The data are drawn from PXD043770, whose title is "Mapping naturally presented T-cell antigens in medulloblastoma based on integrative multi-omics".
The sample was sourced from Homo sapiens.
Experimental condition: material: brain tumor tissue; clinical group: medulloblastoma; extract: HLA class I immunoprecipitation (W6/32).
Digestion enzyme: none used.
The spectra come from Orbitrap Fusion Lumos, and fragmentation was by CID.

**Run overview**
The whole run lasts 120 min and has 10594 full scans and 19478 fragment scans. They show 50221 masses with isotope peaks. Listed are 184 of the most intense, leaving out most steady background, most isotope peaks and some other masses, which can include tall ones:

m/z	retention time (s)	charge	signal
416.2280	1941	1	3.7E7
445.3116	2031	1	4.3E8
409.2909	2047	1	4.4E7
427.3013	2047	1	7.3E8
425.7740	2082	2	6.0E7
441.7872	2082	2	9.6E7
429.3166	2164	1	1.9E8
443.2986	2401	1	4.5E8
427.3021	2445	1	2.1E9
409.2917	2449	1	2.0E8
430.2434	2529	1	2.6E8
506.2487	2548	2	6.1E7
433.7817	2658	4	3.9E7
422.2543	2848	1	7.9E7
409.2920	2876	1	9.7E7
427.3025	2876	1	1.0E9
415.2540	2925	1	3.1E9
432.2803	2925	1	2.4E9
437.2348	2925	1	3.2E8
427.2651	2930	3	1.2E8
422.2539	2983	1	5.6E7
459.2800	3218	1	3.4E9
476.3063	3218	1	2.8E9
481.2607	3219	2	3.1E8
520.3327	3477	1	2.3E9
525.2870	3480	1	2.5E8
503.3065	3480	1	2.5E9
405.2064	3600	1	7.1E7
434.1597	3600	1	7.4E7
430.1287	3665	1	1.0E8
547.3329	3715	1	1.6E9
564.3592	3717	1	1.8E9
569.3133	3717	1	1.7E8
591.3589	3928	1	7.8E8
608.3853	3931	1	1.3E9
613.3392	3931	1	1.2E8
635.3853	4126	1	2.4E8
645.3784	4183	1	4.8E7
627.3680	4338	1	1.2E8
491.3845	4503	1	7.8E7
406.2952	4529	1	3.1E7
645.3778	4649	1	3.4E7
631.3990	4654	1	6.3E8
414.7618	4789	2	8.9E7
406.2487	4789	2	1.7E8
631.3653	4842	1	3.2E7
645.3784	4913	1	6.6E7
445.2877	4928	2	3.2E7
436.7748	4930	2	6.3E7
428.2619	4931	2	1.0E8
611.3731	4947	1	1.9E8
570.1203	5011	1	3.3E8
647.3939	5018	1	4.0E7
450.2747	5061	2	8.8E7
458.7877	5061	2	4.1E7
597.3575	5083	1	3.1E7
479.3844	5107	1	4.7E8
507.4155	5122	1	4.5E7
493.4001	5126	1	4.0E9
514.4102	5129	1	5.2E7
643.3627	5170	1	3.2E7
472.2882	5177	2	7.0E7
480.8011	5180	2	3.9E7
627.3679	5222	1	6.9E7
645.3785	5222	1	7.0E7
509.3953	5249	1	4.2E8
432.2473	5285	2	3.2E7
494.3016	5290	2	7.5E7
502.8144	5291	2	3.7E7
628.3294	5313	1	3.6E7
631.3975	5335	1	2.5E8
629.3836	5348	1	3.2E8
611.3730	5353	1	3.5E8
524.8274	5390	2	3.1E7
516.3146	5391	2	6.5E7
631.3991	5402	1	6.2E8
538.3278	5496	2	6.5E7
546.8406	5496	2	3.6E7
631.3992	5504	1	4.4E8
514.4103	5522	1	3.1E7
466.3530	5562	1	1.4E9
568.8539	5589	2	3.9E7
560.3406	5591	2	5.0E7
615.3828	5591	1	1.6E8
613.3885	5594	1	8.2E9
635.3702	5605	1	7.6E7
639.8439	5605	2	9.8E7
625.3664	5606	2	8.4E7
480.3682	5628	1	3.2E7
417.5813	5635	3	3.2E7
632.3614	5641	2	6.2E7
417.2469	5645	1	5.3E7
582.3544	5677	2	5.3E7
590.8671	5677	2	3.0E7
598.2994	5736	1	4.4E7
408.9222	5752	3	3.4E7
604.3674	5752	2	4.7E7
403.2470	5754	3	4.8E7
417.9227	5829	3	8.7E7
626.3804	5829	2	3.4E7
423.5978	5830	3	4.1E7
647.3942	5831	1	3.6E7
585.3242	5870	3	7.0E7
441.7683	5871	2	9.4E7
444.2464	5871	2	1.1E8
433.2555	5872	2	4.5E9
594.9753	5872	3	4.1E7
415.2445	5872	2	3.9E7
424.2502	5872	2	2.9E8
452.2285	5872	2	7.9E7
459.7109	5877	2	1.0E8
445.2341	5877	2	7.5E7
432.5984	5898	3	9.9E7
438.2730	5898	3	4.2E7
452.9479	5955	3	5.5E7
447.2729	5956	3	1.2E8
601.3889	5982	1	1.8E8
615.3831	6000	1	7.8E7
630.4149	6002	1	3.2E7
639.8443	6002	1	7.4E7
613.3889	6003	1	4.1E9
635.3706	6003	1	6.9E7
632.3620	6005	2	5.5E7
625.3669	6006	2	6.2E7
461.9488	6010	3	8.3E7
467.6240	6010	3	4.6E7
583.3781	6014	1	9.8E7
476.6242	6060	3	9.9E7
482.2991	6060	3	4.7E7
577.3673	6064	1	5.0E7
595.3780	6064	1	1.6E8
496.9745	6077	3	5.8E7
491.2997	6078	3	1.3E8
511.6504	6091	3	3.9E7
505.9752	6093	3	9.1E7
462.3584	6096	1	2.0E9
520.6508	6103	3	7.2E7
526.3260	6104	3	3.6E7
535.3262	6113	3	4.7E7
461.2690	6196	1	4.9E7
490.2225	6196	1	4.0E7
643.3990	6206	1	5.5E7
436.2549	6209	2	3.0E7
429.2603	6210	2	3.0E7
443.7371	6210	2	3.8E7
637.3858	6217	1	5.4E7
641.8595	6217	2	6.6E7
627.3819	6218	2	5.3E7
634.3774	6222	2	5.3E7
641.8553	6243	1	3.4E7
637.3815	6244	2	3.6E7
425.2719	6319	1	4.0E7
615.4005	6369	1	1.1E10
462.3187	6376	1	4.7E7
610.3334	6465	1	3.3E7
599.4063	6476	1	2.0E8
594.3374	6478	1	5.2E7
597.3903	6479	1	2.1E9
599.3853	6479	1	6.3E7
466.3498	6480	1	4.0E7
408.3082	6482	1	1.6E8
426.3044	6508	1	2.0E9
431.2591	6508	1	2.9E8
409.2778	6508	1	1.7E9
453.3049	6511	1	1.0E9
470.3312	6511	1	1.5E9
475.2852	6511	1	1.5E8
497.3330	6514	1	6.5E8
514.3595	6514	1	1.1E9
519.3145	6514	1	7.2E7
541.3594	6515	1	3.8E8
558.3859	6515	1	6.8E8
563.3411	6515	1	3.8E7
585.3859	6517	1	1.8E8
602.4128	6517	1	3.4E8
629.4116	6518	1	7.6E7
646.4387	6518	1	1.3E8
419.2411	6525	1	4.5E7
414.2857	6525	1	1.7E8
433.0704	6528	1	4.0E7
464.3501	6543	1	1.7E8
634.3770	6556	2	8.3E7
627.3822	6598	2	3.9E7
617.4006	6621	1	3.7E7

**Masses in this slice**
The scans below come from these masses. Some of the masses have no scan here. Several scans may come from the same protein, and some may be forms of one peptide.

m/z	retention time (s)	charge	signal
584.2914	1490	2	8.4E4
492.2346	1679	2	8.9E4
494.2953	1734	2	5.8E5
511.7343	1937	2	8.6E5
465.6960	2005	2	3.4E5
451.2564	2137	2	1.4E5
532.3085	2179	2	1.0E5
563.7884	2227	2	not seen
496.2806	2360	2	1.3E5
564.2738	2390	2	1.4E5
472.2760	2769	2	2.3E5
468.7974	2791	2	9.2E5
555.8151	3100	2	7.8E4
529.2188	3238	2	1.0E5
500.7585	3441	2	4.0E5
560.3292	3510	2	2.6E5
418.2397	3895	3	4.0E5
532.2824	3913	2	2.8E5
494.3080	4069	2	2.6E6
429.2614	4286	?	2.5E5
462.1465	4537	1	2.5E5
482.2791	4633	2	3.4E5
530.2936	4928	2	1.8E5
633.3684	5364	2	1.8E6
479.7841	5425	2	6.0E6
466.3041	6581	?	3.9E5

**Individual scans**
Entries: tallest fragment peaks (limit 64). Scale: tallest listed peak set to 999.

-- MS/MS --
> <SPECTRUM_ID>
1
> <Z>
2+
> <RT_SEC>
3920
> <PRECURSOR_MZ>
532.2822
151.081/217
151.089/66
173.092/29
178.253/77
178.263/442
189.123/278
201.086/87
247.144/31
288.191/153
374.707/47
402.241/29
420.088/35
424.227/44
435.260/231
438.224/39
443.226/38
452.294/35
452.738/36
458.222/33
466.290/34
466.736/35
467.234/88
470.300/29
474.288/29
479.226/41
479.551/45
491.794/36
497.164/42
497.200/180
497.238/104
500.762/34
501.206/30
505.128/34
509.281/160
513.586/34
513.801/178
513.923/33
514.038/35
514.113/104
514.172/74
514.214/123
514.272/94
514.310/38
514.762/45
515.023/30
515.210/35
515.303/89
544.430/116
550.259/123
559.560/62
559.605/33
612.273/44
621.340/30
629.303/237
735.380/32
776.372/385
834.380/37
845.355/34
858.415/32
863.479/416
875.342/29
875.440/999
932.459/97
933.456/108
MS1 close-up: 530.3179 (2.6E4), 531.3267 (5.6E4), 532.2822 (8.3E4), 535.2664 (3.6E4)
Interpretation: AEKNWFVGL (confidence 99%)
Peak assignments: [(189.12, "y2"), (288.19, "y3"), (435.26, "y4"), (621.34, "y5"), (735.38, "y6"), (863.48, "y7"), (201.09, "b2"), (443.23, "b4"), (629.30, "b5"), (776.37, "b6"), (875.44, "b7"), (438.22, "b7(2+)"), (932.46, "b8"), (466.74, "b8(2+)"), (612.27, "b5-NH3"), (858.42, "b7-NH3"), (458.22, "b8-NH3(2+)"), (173.09, "a2"), (247.14, "internal-FV"), (933.46, "b8 isotope")]

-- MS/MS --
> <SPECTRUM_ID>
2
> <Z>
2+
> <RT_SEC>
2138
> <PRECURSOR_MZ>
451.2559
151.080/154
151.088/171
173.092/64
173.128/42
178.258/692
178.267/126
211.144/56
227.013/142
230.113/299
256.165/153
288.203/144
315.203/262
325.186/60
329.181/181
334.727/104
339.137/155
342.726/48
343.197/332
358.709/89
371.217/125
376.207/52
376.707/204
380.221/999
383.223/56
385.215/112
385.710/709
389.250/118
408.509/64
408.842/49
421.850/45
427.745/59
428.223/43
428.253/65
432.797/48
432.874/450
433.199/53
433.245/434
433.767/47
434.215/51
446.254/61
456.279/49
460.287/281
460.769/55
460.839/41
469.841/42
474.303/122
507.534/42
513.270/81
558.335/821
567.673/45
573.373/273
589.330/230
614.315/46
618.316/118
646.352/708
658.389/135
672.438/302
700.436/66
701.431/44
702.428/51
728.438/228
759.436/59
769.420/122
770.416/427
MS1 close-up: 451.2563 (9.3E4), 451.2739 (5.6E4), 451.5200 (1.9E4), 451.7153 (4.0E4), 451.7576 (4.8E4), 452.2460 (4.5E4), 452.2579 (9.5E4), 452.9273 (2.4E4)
Interpretation: AAIGEATRL (confidence 90%)
Peak assignments: [(288.20, "y2"), (389.25, "y3"), (460.29, "y4"), (589.33, "y5"), (646.35, "y6"), (759.44, "y7"), (380.22, "y7(2+)"), (256.17, "b3"), (513.27, "b6"), (614.32, "b7"), (770.42, "b8"), (385.71, "b8(2+)"), (371.22, "y7-H2O(2+)"), (376.71, "b8-H2O(2+)")]

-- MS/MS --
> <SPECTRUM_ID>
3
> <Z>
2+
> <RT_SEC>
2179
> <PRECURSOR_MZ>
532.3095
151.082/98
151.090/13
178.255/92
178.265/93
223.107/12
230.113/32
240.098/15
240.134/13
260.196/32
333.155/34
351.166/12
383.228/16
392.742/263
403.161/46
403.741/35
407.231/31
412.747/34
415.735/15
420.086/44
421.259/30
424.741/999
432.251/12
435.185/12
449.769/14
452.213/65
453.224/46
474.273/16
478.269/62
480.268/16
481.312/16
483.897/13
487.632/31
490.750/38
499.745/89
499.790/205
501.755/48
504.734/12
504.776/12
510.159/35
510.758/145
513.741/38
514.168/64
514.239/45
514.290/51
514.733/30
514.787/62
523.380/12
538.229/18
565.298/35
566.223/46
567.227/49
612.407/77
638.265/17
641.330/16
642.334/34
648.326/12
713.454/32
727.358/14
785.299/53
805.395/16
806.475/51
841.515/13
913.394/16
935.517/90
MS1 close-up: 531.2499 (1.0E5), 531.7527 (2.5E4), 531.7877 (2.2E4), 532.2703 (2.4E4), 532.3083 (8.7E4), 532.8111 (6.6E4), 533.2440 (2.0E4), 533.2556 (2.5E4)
Interpretation: KEKLLTQGF (confidence 90%)
Peak assignments: [(223.11, "y2"), (351.17, "y3"), (452.21, "y4"), (565.30, "y5"), (806.48, "y7"), (403.74, "y7(2+)"), (935.52, "y8"), (612.41, "b5"), (713.45, "b6"), (841.52, "b7"), (421.26, "b7(2+)"), (449.77, "b8(2+)"), (333.16, "y3-H2O"), (435.19, "y4-NH3"), (240.13, "b2-H2O"), (481.31, "b4-H2O"), (412.75, "b7-NH3(2+)")]

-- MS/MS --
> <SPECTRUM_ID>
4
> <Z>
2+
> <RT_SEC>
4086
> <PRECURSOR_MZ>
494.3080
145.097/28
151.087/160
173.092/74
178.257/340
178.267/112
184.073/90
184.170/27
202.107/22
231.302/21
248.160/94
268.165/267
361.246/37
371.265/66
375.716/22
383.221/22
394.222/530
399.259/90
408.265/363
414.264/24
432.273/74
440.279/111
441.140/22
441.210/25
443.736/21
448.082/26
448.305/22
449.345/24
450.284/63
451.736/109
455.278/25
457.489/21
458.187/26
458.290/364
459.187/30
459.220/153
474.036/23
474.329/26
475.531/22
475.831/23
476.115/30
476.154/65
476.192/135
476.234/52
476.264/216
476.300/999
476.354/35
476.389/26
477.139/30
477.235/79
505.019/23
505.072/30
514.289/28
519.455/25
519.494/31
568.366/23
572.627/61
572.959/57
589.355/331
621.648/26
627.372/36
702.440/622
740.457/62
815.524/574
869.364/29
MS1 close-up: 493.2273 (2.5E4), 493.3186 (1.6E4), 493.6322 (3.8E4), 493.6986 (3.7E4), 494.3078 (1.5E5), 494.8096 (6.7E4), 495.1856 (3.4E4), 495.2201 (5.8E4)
Interpretation: ATIIDILTK (confidence 99%)
Peak assignments: [(248.16, "y2"), (361.25, "y3"), (474.33, "y4"), (589.36, "y5"), (702.44, "y6"), (815.52, "y7"), (408.27, "y7(2+)"), (173.09, "b2"), (399.26, "b4"), (514.29, "b5"), (627.37, "b6"), (740.46, "b7"), (268.17, "b3-H2O"), (145.10, "a2"), (371.27, "a4")]

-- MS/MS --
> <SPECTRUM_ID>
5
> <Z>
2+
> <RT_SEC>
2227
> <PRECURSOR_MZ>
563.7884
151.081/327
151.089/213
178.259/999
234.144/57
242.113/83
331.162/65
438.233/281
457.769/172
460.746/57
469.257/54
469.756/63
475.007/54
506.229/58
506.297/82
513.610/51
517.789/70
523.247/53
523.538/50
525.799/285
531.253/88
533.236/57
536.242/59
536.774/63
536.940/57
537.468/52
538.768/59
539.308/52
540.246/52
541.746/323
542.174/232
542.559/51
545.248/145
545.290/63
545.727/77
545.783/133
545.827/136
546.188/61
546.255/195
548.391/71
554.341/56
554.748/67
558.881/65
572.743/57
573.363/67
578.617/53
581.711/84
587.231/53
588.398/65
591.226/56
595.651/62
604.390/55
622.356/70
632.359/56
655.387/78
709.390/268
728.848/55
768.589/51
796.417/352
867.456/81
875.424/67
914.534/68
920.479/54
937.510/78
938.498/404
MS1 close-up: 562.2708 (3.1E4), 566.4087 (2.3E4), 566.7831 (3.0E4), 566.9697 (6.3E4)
Interpretation: STAASSALGFSK (confidence 99%)
Peak assignments: [(234.14, "y2"), (438.23, "y4"), (622.36, "y6"), (709.39, "y7"), (796.42, "y8"), (867.46, "y9"), (938.50, "y10"), (469.76, "y10(2+)"), (331.16, "b4"), (920.48, "y10-H2O"), (460.75, "y10-H2O(2+)"), (242.11, "b3-H2O"), (875.42, "b10-H2O")]

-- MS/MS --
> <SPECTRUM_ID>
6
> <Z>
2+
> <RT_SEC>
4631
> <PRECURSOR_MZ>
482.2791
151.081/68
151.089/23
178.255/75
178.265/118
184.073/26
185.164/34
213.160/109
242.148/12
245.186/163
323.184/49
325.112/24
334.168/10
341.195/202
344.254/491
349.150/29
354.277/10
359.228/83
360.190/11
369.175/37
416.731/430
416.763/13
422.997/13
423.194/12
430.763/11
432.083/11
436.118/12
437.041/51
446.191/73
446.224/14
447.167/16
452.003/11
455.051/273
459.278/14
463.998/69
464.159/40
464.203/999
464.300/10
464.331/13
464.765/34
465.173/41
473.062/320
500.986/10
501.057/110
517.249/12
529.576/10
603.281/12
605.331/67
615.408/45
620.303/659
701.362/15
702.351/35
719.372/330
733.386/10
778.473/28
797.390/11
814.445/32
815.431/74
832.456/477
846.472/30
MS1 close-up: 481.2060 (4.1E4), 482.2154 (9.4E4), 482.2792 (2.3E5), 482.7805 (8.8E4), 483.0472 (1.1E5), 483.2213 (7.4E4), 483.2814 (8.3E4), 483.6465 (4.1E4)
Interpretation: NAYTGIVLL (confidence 99%)
Peak assignments: [(245.19, "y2"), (344.25, "y3"), (615.41, "y6"), (778.47, "y7"), (349.15, "b3"), (620.30, "b6"), (719.37, "b7"), (832.46, "b8"), (603.28, "b6-NH3"), (701.36, "b7-H2O"), (702.35, "b7-NH3"), (814.45, "b8-H2O"), (815.43, "b8-NH3")]

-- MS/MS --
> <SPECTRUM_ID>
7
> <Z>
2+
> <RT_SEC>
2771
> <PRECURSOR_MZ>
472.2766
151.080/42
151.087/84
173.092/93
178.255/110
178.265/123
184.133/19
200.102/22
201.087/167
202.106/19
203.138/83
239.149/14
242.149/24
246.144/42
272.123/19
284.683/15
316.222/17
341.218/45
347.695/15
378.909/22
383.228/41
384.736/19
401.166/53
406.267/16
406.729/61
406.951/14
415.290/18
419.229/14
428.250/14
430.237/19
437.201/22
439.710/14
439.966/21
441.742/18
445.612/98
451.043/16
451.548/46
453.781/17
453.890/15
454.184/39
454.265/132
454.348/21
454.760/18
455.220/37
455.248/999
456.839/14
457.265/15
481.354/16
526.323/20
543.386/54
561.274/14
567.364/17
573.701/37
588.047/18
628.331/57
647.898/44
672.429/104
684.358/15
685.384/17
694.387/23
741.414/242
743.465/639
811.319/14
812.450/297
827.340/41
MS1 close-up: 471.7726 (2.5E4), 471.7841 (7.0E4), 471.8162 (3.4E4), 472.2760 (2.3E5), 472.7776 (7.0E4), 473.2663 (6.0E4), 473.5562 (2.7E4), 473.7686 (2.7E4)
Interpretation: AEAEKVLAL (confidence 99%)
Peak assignments: [(203.14, "y2"), (316.22, "y3"), (415.29, "y4"), (543.39, "y5"), (672.43, "y6"), (743.47, "y7"), (201.09, "b2"), (272.12, "b3"), (401.17, "b4"), (628.33, "b6"), (741.41, "b7"), (812.45, "b8"), (406.73, "b8(2+)"), (173.09, "a2"), (428.25, "internal-AEKV")]

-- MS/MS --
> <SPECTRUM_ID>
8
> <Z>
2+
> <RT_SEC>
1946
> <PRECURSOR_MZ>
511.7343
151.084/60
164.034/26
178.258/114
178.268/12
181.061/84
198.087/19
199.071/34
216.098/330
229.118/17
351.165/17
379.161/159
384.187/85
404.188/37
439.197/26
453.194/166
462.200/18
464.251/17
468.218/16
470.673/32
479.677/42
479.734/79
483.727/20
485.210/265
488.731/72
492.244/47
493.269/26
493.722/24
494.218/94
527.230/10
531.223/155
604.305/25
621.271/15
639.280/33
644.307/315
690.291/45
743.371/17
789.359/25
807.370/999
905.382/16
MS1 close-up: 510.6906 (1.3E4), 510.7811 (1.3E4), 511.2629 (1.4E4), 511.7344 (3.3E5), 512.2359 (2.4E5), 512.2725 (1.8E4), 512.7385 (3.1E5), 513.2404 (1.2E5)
Interpretation: SQYLM[+15.9949]HEV (confidence 99%)
Peak assignments: [(384.19, "y3"), (531.22, "y4"), (644.31, "y5"), (807.37, "y6"), (404.19, "y6(2+)"), (468.22, "y7(2+)"), (216.10, "b2"), (379.16, "b3"), (492.24, "b4"), (639.28, "b5"), (905.38, "b7"), (453.19, "b7(2+)"), (229.12, "y2-H2O"), (743.37, "y6-CH4SO"), (789.36, "y6-H2O"), (198.09, "b2-H2O"), (199.07, "b2-NH3"), (621.27, "b5-H2O"), (351.17, "a3"), (464.25, "a4"), (479.73, "precursor-CH4SO(2+)"), (527.23, "internal-LM[+15.9949]HE")]

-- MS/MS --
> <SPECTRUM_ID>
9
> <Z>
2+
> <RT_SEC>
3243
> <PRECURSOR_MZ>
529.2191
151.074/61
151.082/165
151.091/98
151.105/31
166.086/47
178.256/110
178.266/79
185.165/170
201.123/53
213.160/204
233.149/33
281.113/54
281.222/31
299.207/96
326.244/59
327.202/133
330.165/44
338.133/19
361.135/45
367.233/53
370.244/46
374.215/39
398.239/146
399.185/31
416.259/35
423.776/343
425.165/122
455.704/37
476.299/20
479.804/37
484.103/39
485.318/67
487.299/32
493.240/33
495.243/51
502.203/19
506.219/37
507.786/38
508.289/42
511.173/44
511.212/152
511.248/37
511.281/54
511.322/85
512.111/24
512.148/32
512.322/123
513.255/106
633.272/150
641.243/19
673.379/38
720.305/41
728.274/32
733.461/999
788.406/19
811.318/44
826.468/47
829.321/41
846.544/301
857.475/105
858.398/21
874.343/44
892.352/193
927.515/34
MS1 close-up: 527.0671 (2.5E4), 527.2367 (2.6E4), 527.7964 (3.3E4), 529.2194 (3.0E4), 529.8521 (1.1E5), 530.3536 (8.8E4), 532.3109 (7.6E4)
Interpretation: DITSDTSGDF (confidence 99%)
Peak assignments: [(166.09, "y1"), (281.11, "y2"), (338.13, "y3"), (425.17, "y4"), (641.24, "y6"), (728.27, "y7"), (829.32, "y8"), (330.17, "b3"), (633.27, "b6"), (720.31, "b7"), (892.35, "b9"), (399.19, "b4-H2O"), (874.34, "b9-H2O"), (201.12, "a2")]

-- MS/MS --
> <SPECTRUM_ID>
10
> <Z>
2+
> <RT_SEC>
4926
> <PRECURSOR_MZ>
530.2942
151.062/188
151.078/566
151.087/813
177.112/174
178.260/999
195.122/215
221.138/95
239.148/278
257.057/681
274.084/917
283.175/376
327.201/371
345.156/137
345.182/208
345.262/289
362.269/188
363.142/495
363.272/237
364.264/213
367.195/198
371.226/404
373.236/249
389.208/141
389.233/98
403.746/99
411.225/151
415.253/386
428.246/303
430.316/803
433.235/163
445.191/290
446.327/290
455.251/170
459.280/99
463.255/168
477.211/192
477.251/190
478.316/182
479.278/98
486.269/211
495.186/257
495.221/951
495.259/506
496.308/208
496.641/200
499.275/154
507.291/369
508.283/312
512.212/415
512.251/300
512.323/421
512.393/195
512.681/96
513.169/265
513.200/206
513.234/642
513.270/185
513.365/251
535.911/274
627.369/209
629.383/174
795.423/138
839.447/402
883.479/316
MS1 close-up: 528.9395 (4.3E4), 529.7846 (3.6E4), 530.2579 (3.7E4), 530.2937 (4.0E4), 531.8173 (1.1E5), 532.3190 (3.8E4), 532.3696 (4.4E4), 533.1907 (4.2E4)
Interpretation: no peptide assigned

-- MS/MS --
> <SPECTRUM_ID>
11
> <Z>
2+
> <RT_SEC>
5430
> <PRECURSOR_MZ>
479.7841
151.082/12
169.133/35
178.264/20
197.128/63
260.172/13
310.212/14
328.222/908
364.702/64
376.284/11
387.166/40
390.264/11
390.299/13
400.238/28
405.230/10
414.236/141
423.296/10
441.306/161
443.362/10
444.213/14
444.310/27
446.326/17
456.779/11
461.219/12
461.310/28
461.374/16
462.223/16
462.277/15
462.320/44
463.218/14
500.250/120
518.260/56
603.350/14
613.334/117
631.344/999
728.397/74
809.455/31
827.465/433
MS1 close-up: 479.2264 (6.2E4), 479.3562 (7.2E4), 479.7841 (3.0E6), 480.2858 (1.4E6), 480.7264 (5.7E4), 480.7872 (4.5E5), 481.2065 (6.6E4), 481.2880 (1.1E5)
Interpretation: EQFLLPVI (confidence 99%)
Peak assignments: [(328.22, "y3"), (441.31, "y4"), (518.26, "b4"), (631.34, "b5"), (728.40, "b6"), (827.47, "b7"), (310.21, "y3-H2O"), (423.30, "y4-H2O"), (387.17, "b3-H2O"), (500.25, "b4-H2O"), (613.33, "b5-H2O"), (809.46, "b7-H2O"), (603.35, "a5"), (169.13, "internal-PV-CO"), (197.13, "internal-PV")]

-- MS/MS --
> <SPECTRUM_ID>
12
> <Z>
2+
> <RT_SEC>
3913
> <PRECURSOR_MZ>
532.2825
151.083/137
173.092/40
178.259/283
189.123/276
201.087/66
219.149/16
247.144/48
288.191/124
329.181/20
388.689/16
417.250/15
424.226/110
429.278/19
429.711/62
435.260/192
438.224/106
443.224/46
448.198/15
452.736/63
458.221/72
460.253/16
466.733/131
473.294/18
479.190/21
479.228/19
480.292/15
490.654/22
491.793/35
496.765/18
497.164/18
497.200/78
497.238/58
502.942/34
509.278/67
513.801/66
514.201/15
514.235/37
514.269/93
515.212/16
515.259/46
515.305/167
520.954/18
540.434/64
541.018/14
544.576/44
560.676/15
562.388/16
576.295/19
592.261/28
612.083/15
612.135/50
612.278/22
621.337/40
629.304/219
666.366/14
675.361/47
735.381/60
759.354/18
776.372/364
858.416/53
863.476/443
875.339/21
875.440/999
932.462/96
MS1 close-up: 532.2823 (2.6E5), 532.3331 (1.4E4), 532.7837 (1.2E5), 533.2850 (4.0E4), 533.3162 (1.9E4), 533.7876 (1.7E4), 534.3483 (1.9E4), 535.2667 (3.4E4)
Same precursor as scan 1 and at about the same time. Shared peaks include scan 1's b8, b8(2+), y2, y3, y4, y5, y6 and y7.
Interpretation: AEKNWFVGL (confidence 99%)
Peak assignments: [(189.12, "y2"), (288.19, "y3"), (435.26, "y4"), (621.34, "y5"), (735.38, "y6"), (863.48, "y7"), (496.77, "y8(2+)"), (201.09, "b2"), (329.18, "b3"), (443.22, "b4"), (629.30, "b5"), (776.37, "b6"), (388.69, "b6(2+)"), (875.44, "b7"), (438.22, "b7(2+)"), (932.46, "b8"), (466.73, "b8(2+)"), (417.25, "y4-H2O"), (612.28, "b5-NH3"), (858.42, "b7-NH3"), (429.71, "b7-NH3(2+)"), (458.22, "b8-NH3(2+)"), (173.09, "a2"), (219.15, "internal-FV-CO"), (247.14, "internal-FV"), (448.20, "internal-NWF"), (576.30, "internal-KNWF")]

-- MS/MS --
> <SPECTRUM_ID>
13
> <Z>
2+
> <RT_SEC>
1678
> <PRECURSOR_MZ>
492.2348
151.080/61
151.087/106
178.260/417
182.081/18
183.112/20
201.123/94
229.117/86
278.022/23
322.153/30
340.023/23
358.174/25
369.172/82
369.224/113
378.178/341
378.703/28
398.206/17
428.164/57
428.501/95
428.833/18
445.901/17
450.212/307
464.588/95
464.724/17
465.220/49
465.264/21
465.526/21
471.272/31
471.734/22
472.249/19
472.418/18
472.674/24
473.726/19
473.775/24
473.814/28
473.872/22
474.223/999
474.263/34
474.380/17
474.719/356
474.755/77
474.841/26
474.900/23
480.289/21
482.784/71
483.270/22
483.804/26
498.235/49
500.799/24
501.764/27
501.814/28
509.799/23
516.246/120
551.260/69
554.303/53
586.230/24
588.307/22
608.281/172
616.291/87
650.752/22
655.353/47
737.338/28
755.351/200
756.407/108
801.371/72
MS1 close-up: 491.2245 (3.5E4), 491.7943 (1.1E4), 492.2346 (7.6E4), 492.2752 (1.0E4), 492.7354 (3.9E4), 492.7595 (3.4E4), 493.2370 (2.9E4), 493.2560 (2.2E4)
Interpretation: EVFGTGAM[+15.9949]R (confidence 99%)
Peak assignments: [(322.15, "y2"), (450.21, "y4"), (551.26, "y5"), (608.28, "y6"), (755.35, "y7"), (378.18, "y7(2+)"), (229.12, "b2"), (737.34, "y7-H2O"), (369.17, "y7-H2O(2+)"), (358.17, "b3-H2O"), (516.25, "b5-H2O"), (201.12, "a2")]

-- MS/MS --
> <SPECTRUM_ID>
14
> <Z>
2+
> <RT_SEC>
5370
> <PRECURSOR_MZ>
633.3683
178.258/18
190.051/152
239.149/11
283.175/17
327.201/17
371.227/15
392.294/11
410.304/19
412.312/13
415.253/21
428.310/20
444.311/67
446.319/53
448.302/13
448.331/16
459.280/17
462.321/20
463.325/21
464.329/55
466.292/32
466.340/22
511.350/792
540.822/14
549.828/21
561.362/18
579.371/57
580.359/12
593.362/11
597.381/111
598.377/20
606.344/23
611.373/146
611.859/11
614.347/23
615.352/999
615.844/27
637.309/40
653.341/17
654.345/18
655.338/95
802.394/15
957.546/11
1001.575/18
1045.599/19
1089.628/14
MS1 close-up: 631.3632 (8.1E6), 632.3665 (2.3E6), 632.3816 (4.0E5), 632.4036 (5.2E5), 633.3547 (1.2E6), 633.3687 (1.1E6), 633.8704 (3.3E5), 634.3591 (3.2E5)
Interpretation: no peptide assigned

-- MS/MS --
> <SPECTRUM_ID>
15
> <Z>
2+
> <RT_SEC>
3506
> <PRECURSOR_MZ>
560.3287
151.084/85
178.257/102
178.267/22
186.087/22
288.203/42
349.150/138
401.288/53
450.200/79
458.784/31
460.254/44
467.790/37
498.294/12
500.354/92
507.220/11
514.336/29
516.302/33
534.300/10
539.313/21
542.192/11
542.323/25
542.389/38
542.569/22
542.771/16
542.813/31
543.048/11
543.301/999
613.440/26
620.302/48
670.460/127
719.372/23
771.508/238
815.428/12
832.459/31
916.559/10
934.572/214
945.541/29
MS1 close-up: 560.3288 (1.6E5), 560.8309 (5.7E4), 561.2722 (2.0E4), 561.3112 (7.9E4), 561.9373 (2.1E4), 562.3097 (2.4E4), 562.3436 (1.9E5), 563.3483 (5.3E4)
Relative to scan 6, the neutral mass is about 156.10 Da heavier. Recurring here: that scan's b3, b6, b7 and b8. Shifted by that mass: that scan's y2 to 401.29 (y3 here), y3 to 500.35 (y4 here), y6 to 771.51 (y7 here), y7 to 934.57 (y8 here).
Interpretation: NAYTGIVLLR (confidence 99%)
Peak assignments: [(288.20, "y2"), (401.29, "y3"), (500.35, "y4"), (613.44, "y5"), (670.46, "y6"), (771.51, "y7"), (934.57, "y8"), (467.79, "y8(2+)"), (186.09, "b2"), (349.15, "b3"), (450.20, "b4"), (507.22, "b5"), (620.30, "b6"), (719.37, "b7"), (832.46, "b8"), (945.54, "b9"), (916.56, "y8-H2O"), (458.78, "y8-H2O(2+)"), (815.43, "b8-NH3")]

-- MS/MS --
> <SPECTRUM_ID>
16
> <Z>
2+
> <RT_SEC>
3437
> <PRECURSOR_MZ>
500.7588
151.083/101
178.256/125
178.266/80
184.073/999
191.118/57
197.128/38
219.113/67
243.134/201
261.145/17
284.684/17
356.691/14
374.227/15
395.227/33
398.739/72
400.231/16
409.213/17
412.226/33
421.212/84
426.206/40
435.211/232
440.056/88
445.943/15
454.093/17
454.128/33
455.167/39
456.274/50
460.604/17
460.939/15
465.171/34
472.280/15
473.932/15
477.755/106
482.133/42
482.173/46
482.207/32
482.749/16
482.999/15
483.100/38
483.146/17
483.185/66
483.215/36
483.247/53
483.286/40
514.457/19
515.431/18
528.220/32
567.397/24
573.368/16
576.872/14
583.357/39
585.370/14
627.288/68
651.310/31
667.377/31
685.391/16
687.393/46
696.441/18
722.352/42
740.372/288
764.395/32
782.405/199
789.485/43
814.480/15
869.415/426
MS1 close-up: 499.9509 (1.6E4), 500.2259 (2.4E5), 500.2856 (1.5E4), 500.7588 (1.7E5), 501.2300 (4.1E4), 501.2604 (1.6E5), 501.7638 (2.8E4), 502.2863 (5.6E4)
Interpretation: FADGHVLEL (confidence 99%)
Peak assignments: [(261.15, "y2"), (374.23, "y3"), (667.38, "y6"), (782.41, "y7"), (219.11, "b2"), (528.22, "b5"), (627.29, "b6"), (740.37, "b7"), (869.42, "b8"), (435.21, "b8(2+)"), (243.13, "y2-H2O"), (764.40, "y7-H2O"), (426.21, "b8-H2O(2+)"), (191.12, "a2")]

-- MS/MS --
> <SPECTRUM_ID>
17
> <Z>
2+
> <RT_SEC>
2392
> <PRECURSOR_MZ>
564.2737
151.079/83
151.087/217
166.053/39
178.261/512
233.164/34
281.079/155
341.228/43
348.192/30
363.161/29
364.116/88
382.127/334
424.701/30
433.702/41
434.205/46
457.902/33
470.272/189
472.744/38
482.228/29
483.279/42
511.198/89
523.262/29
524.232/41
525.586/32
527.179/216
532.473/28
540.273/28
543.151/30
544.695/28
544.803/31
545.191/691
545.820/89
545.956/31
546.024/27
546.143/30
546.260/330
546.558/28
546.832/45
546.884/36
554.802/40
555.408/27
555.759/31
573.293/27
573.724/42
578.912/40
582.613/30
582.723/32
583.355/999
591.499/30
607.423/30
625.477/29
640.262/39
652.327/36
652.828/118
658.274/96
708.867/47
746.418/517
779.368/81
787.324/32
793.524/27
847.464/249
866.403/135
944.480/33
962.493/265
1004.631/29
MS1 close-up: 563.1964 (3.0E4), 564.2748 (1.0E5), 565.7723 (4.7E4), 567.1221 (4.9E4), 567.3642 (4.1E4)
Interpretation: RAIEIYTDM[+15.9949] (confidence 99%)
Peak assignments: [(166.05, "y1"), (281.08, "y2"), (382.13, "y3"), (545.19, "y4"), (658.27, "y5"), (787.32, "y6"), (341.23, "b3"), (470.27, "b4"), (583.36, "b5"), (746.42, "b6"), (847.46, "b7"), (962.49, "b8"), (364.12, "y3-H2O"), (527.18, "y4-H2O"), (640.26, "y5-H2O"), (944.48, "b8-H2O"), (472.74, "b8-H2O(2+)"), (555.76, "precursor-NH3(2+)")]

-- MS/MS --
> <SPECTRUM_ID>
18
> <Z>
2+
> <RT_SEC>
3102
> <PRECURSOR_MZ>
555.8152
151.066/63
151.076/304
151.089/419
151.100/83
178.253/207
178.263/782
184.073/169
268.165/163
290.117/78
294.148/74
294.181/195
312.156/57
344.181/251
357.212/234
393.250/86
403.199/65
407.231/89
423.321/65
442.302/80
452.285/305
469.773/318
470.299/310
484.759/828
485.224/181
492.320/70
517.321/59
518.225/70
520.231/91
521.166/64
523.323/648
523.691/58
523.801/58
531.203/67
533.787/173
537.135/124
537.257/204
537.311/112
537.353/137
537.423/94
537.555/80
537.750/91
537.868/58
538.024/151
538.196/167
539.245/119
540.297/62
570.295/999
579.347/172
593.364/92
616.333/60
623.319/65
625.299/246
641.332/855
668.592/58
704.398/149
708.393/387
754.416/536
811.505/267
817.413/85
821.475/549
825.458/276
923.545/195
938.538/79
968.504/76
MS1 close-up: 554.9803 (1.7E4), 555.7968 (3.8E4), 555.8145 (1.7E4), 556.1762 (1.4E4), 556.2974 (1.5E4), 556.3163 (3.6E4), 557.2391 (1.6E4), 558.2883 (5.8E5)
Interpretation: ATIAIAYIM[+15.9949]K (confidence 99%)
Peak assignments: [(294.15, "y2"), (407.23, "y3"), (570.30, "y4"), (641.33, "y5"), (754.42, "y6"), (825.46, "y7"), (938.54, "y8"), (469.77, "y8(2+)"), (357.21, "b4"), (470.30, "b5"), (704.40, "b7"), (268.17, "b3-H2O"), (452.29, "b5-H2O"), (523.32, "b6-H2O"), (442.30, "a5")]
Probably mixed in: AAM[+15.9949]LDTVVFK [z=2] - b3 290.12, y2 294.18, y3 393.25, b4 403.20, y4 492.32, b5 518.23, y5 593.36, y6 708.39, b8 817.41, y7 821.48

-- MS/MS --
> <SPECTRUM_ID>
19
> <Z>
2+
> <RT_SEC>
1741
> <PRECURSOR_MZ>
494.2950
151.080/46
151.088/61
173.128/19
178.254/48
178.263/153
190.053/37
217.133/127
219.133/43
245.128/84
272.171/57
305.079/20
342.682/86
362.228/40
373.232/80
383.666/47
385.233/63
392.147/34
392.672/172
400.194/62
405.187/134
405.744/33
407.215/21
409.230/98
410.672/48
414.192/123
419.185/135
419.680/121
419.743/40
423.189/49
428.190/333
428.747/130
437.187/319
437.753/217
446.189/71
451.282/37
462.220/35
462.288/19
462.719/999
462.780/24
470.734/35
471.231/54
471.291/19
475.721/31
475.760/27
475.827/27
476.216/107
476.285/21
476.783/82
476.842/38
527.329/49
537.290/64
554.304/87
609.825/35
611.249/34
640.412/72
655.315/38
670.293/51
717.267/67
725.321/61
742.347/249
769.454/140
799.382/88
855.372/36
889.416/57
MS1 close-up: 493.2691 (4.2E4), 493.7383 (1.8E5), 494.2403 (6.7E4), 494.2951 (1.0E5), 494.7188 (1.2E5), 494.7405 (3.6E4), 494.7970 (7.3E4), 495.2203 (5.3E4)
Interpretation: LERKIESL (confidence 85%)
Peak assignments: [(219.13, "y2"), (373.23, "y6(2+)"), (437.75, "y7(2+)"), (527.33, "b4"), (640.41, "b5"), (769.45, "b6"), (385.23, "b6(2+)"), (428.75, "b7(2+)"), (419.74, "b7-H2O(2+)")]

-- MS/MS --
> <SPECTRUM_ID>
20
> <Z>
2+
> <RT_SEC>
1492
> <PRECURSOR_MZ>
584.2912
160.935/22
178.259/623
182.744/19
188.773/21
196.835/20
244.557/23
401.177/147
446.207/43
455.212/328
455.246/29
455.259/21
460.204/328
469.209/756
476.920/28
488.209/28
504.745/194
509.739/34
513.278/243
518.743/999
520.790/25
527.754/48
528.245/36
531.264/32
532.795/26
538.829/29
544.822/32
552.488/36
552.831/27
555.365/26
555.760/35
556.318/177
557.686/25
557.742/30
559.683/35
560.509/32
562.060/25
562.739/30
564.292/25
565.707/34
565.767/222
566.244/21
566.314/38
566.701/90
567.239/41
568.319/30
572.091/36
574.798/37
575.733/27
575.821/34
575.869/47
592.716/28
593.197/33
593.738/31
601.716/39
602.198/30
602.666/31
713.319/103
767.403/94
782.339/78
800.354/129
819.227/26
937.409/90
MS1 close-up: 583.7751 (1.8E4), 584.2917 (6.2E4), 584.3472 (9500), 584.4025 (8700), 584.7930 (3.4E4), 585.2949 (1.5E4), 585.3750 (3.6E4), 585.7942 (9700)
Interpretation: REDSPQSHVL (confidence 99%)
Peak assignments: [(455.26, "y4"), (767.40, "y7"), (401.18, "b3"), (488.21, "b4"), (713.32, "b6"), (800.35, "b7"), (937.41, "b8"), (469.21, "b8(2+)"), (518.74, "b9(2+)"), (782.34, "b7-H2O"), (460.20, "b8-H2O(2+)"), (509.74, "b9-H2O(2+)")]

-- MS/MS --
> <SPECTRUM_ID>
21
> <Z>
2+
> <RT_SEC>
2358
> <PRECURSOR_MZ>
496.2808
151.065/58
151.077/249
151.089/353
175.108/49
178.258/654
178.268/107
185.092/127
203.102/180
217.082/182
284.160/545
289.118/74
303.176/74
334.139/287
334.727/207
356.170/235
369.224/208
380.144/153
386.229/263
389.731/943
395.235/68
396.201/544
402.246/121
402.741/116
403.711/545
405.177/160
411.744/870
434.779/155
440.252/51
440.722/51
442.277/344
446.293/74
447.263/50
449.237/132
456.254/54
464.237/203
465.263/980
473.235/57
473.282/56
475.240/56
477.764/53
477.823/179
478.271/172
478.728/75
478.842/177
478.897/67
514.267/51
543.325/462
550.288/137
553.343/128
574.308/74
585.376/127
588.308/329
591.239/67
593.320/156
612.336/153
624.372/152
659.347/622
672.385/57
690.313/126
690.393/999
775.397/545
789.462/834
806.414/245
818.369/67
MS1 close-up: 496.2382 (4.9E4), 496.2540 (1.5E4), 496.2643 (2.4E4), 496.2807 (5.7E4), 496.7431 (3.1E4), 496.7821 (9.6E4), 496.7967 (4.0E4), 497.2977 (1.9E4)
Interpretation: TTVFTPVAR (confidence 99%)
Peak assignments: [(442.28, "y4"), (543.33, "y5"), (690.39, "y6"), (789.46, "y7"), (395.24, "y7(2+)"), (203.10, "b2"), (449.24, "b4"), (550.29, "b5"), (672.39, "y6-H2O"), (386.23, "y7-H2O(2+)"), (185.09, "b2-H2O"), (284.16, "b3-H2O"), (175.11, "a2")]
Probably mixed in: DAFADAVQR [z=2] - y2 303.18, b3 334.14, y3 402.25, b4 405.18, y4 473.28, y5 588.31, b6 591.24, y6 659.35, b7 690.31, y7 806.41, b8 818.37

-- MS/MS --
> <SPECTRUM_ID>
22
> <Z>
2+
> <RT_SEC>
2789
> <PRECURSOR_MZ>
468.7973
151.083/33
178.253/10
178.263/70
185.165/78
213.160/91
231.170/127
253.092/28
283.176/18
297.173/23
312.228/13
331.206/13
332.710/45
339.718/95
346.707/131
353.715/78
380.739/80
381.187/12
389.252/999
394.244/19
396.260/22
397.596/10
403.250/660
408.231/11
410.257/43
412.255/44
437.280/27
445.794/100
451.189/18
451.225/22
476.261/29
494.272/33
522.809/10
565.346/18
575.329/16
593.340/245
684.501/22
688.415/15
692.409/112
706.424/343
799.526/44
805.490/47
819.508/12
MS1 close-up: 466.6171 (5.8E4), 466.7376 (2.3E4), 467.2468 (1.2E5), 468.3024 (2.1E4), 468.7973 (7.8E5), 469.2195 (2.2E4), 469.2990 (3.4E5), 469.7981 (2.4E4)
Interpretation: HDKIVIVL (confidence 99%)
Peak assignments: [(231.17, "y2"), (684.50, "y6"), (799.53, "y7"), (253.09, "b2"), (381.19, "b3"), (494.27, "b4"), (593.34, "b5"), (297.17, "b5(2+)"), (706.42, "b6"), (353.72, "b6(2+)"), (805.49, "b7"), (403.25, "b7(2+)"), (213.16, "y2-H2O"), (476.26, "b4-H2O"), (575.33, "b5-H2O"), (688.42, "b6-H2O"), (394.24, "b7-H2O(2+)"), (565.35, "a5"), (312.23, "internal-VIV")]

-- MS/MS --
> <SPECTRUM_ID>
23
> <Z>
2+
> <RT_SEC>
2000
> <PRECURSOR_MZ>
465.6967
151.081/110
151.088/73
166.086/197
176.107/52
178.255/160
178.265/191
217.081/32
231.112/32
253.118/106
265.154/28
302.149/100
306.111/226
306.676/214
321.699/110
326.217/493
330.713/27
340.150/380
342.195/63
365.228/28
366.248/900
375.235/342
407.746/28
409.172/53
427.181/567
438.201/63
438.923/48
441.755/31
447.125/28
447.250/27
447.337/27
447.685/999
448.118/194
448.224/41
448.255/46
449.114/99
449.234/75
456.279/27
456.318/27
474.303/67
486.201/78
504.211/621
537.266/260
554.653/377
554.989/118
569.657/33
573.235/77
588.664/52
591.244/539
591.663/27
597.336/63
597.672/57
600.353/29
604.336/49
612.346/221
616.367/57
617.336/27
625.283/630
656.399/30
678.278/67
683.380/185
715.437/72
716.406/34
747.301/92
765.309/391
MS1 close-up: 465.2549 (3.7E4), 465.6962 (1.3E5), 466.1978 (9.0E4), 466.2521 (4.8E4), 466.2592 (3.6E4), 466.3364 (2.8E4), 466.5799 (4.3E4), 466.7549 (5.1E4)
Interpretation: SAM[+15.9949]PTSSSF (confidence 99%)
Peak assignments: [(166.09, "y1"), (253.12, "y2"), (340.15, "y3"), (427.18, "y4"), (625.28, "y6"), (306.11, "b3"), (504.21, "b5"), (591.24, "b6"), (678.28, "b7"), (765.31, "b8"), (409.17, "y4-H2O"), (486.20, "b5-H2O"), (573.24, "b6-H2O"), (747.30, "b8-H2O")]

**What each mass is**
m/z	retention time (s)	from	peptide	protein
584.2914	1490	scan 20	REDSPQSHVL	ATP1A2
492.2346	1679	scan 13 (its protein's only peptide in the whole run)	EVFGTGAM[+15.9949]R	GIMAP5 (rests on one peptide)
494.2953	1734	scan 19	LERKIESL	GFAP (or a close relative)
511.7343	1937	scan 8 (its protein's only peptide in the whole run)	SQYLM[+15.9949]HEV	FAM120A (rests on one peptide)
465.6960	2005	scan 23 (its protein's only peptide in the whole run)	SAM[+15.9949]PTSSSF	CEP170 (rests on one peptide)
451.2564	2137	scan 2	AAIGEATRL	PLEC
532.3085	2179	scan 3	KEKLLTQGF	SMARCA5 (or a close relative)
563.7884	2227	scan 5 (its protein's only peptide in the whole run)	STAASSALGFSK	NSD2 (rests on one peptide)
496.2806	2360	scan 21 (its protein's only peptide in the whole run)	TTVFTPVAR	ECM2 (rests on one peptide)
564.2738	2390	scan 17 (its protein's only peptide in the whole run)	RAIEIYTDM[+15.9949]	NAPA (rests on one peptide)
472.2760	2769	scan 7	AEAEKVLAL	PLEC
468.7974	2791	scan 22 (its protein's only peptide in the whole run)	HDKIVIVL	WDR45 (rests on one peptide)
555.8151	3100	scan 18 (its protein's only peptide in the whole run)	ATIAIAYIM[+15.9949]K	DUSP8 (or a close relative) (rests on one peptide)
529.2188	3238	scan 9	DITSDTSGDF	ANXA1
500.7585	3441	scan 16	FADGHVLEL	NISCH
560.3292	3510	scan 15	NAYTGIVLLR	POP5
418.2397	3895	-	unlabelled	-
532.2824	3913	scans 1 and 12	AEKNWFVGL	FGF1
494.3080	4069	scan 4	ATIIDILTK	ANXA1
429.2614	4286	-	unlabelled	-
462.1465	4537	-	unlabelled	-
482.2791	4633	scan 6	NAYTGIVLL	POP5
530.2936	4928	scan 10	unlabelled	-
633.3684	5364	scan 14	unlabelled	-
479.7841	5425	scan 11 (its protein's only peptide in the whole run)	EQFLLPVI	MRFAP1L1 (or a close relative) (rests on one peptide)
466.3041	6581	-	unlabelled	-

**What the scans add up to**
- Scans 2 and 7: 2 peptides of Plectin (PLEC, Q15149). These scans cover residues 1182-1190 and 1977-1985 of its 4684 residues.
- Scans 4 and 9: 2 peptides of Annexin A1 (ANXA1, P04083). These scans cover residues 63-71 and 167-176 of its 346 residues.
- Scans 6 and 15: 2 peptides of Ribonuclease P/MRP protein subunit POP5 (POP5, Q969H6). These scans cover residues 59-68 of its 163 residues.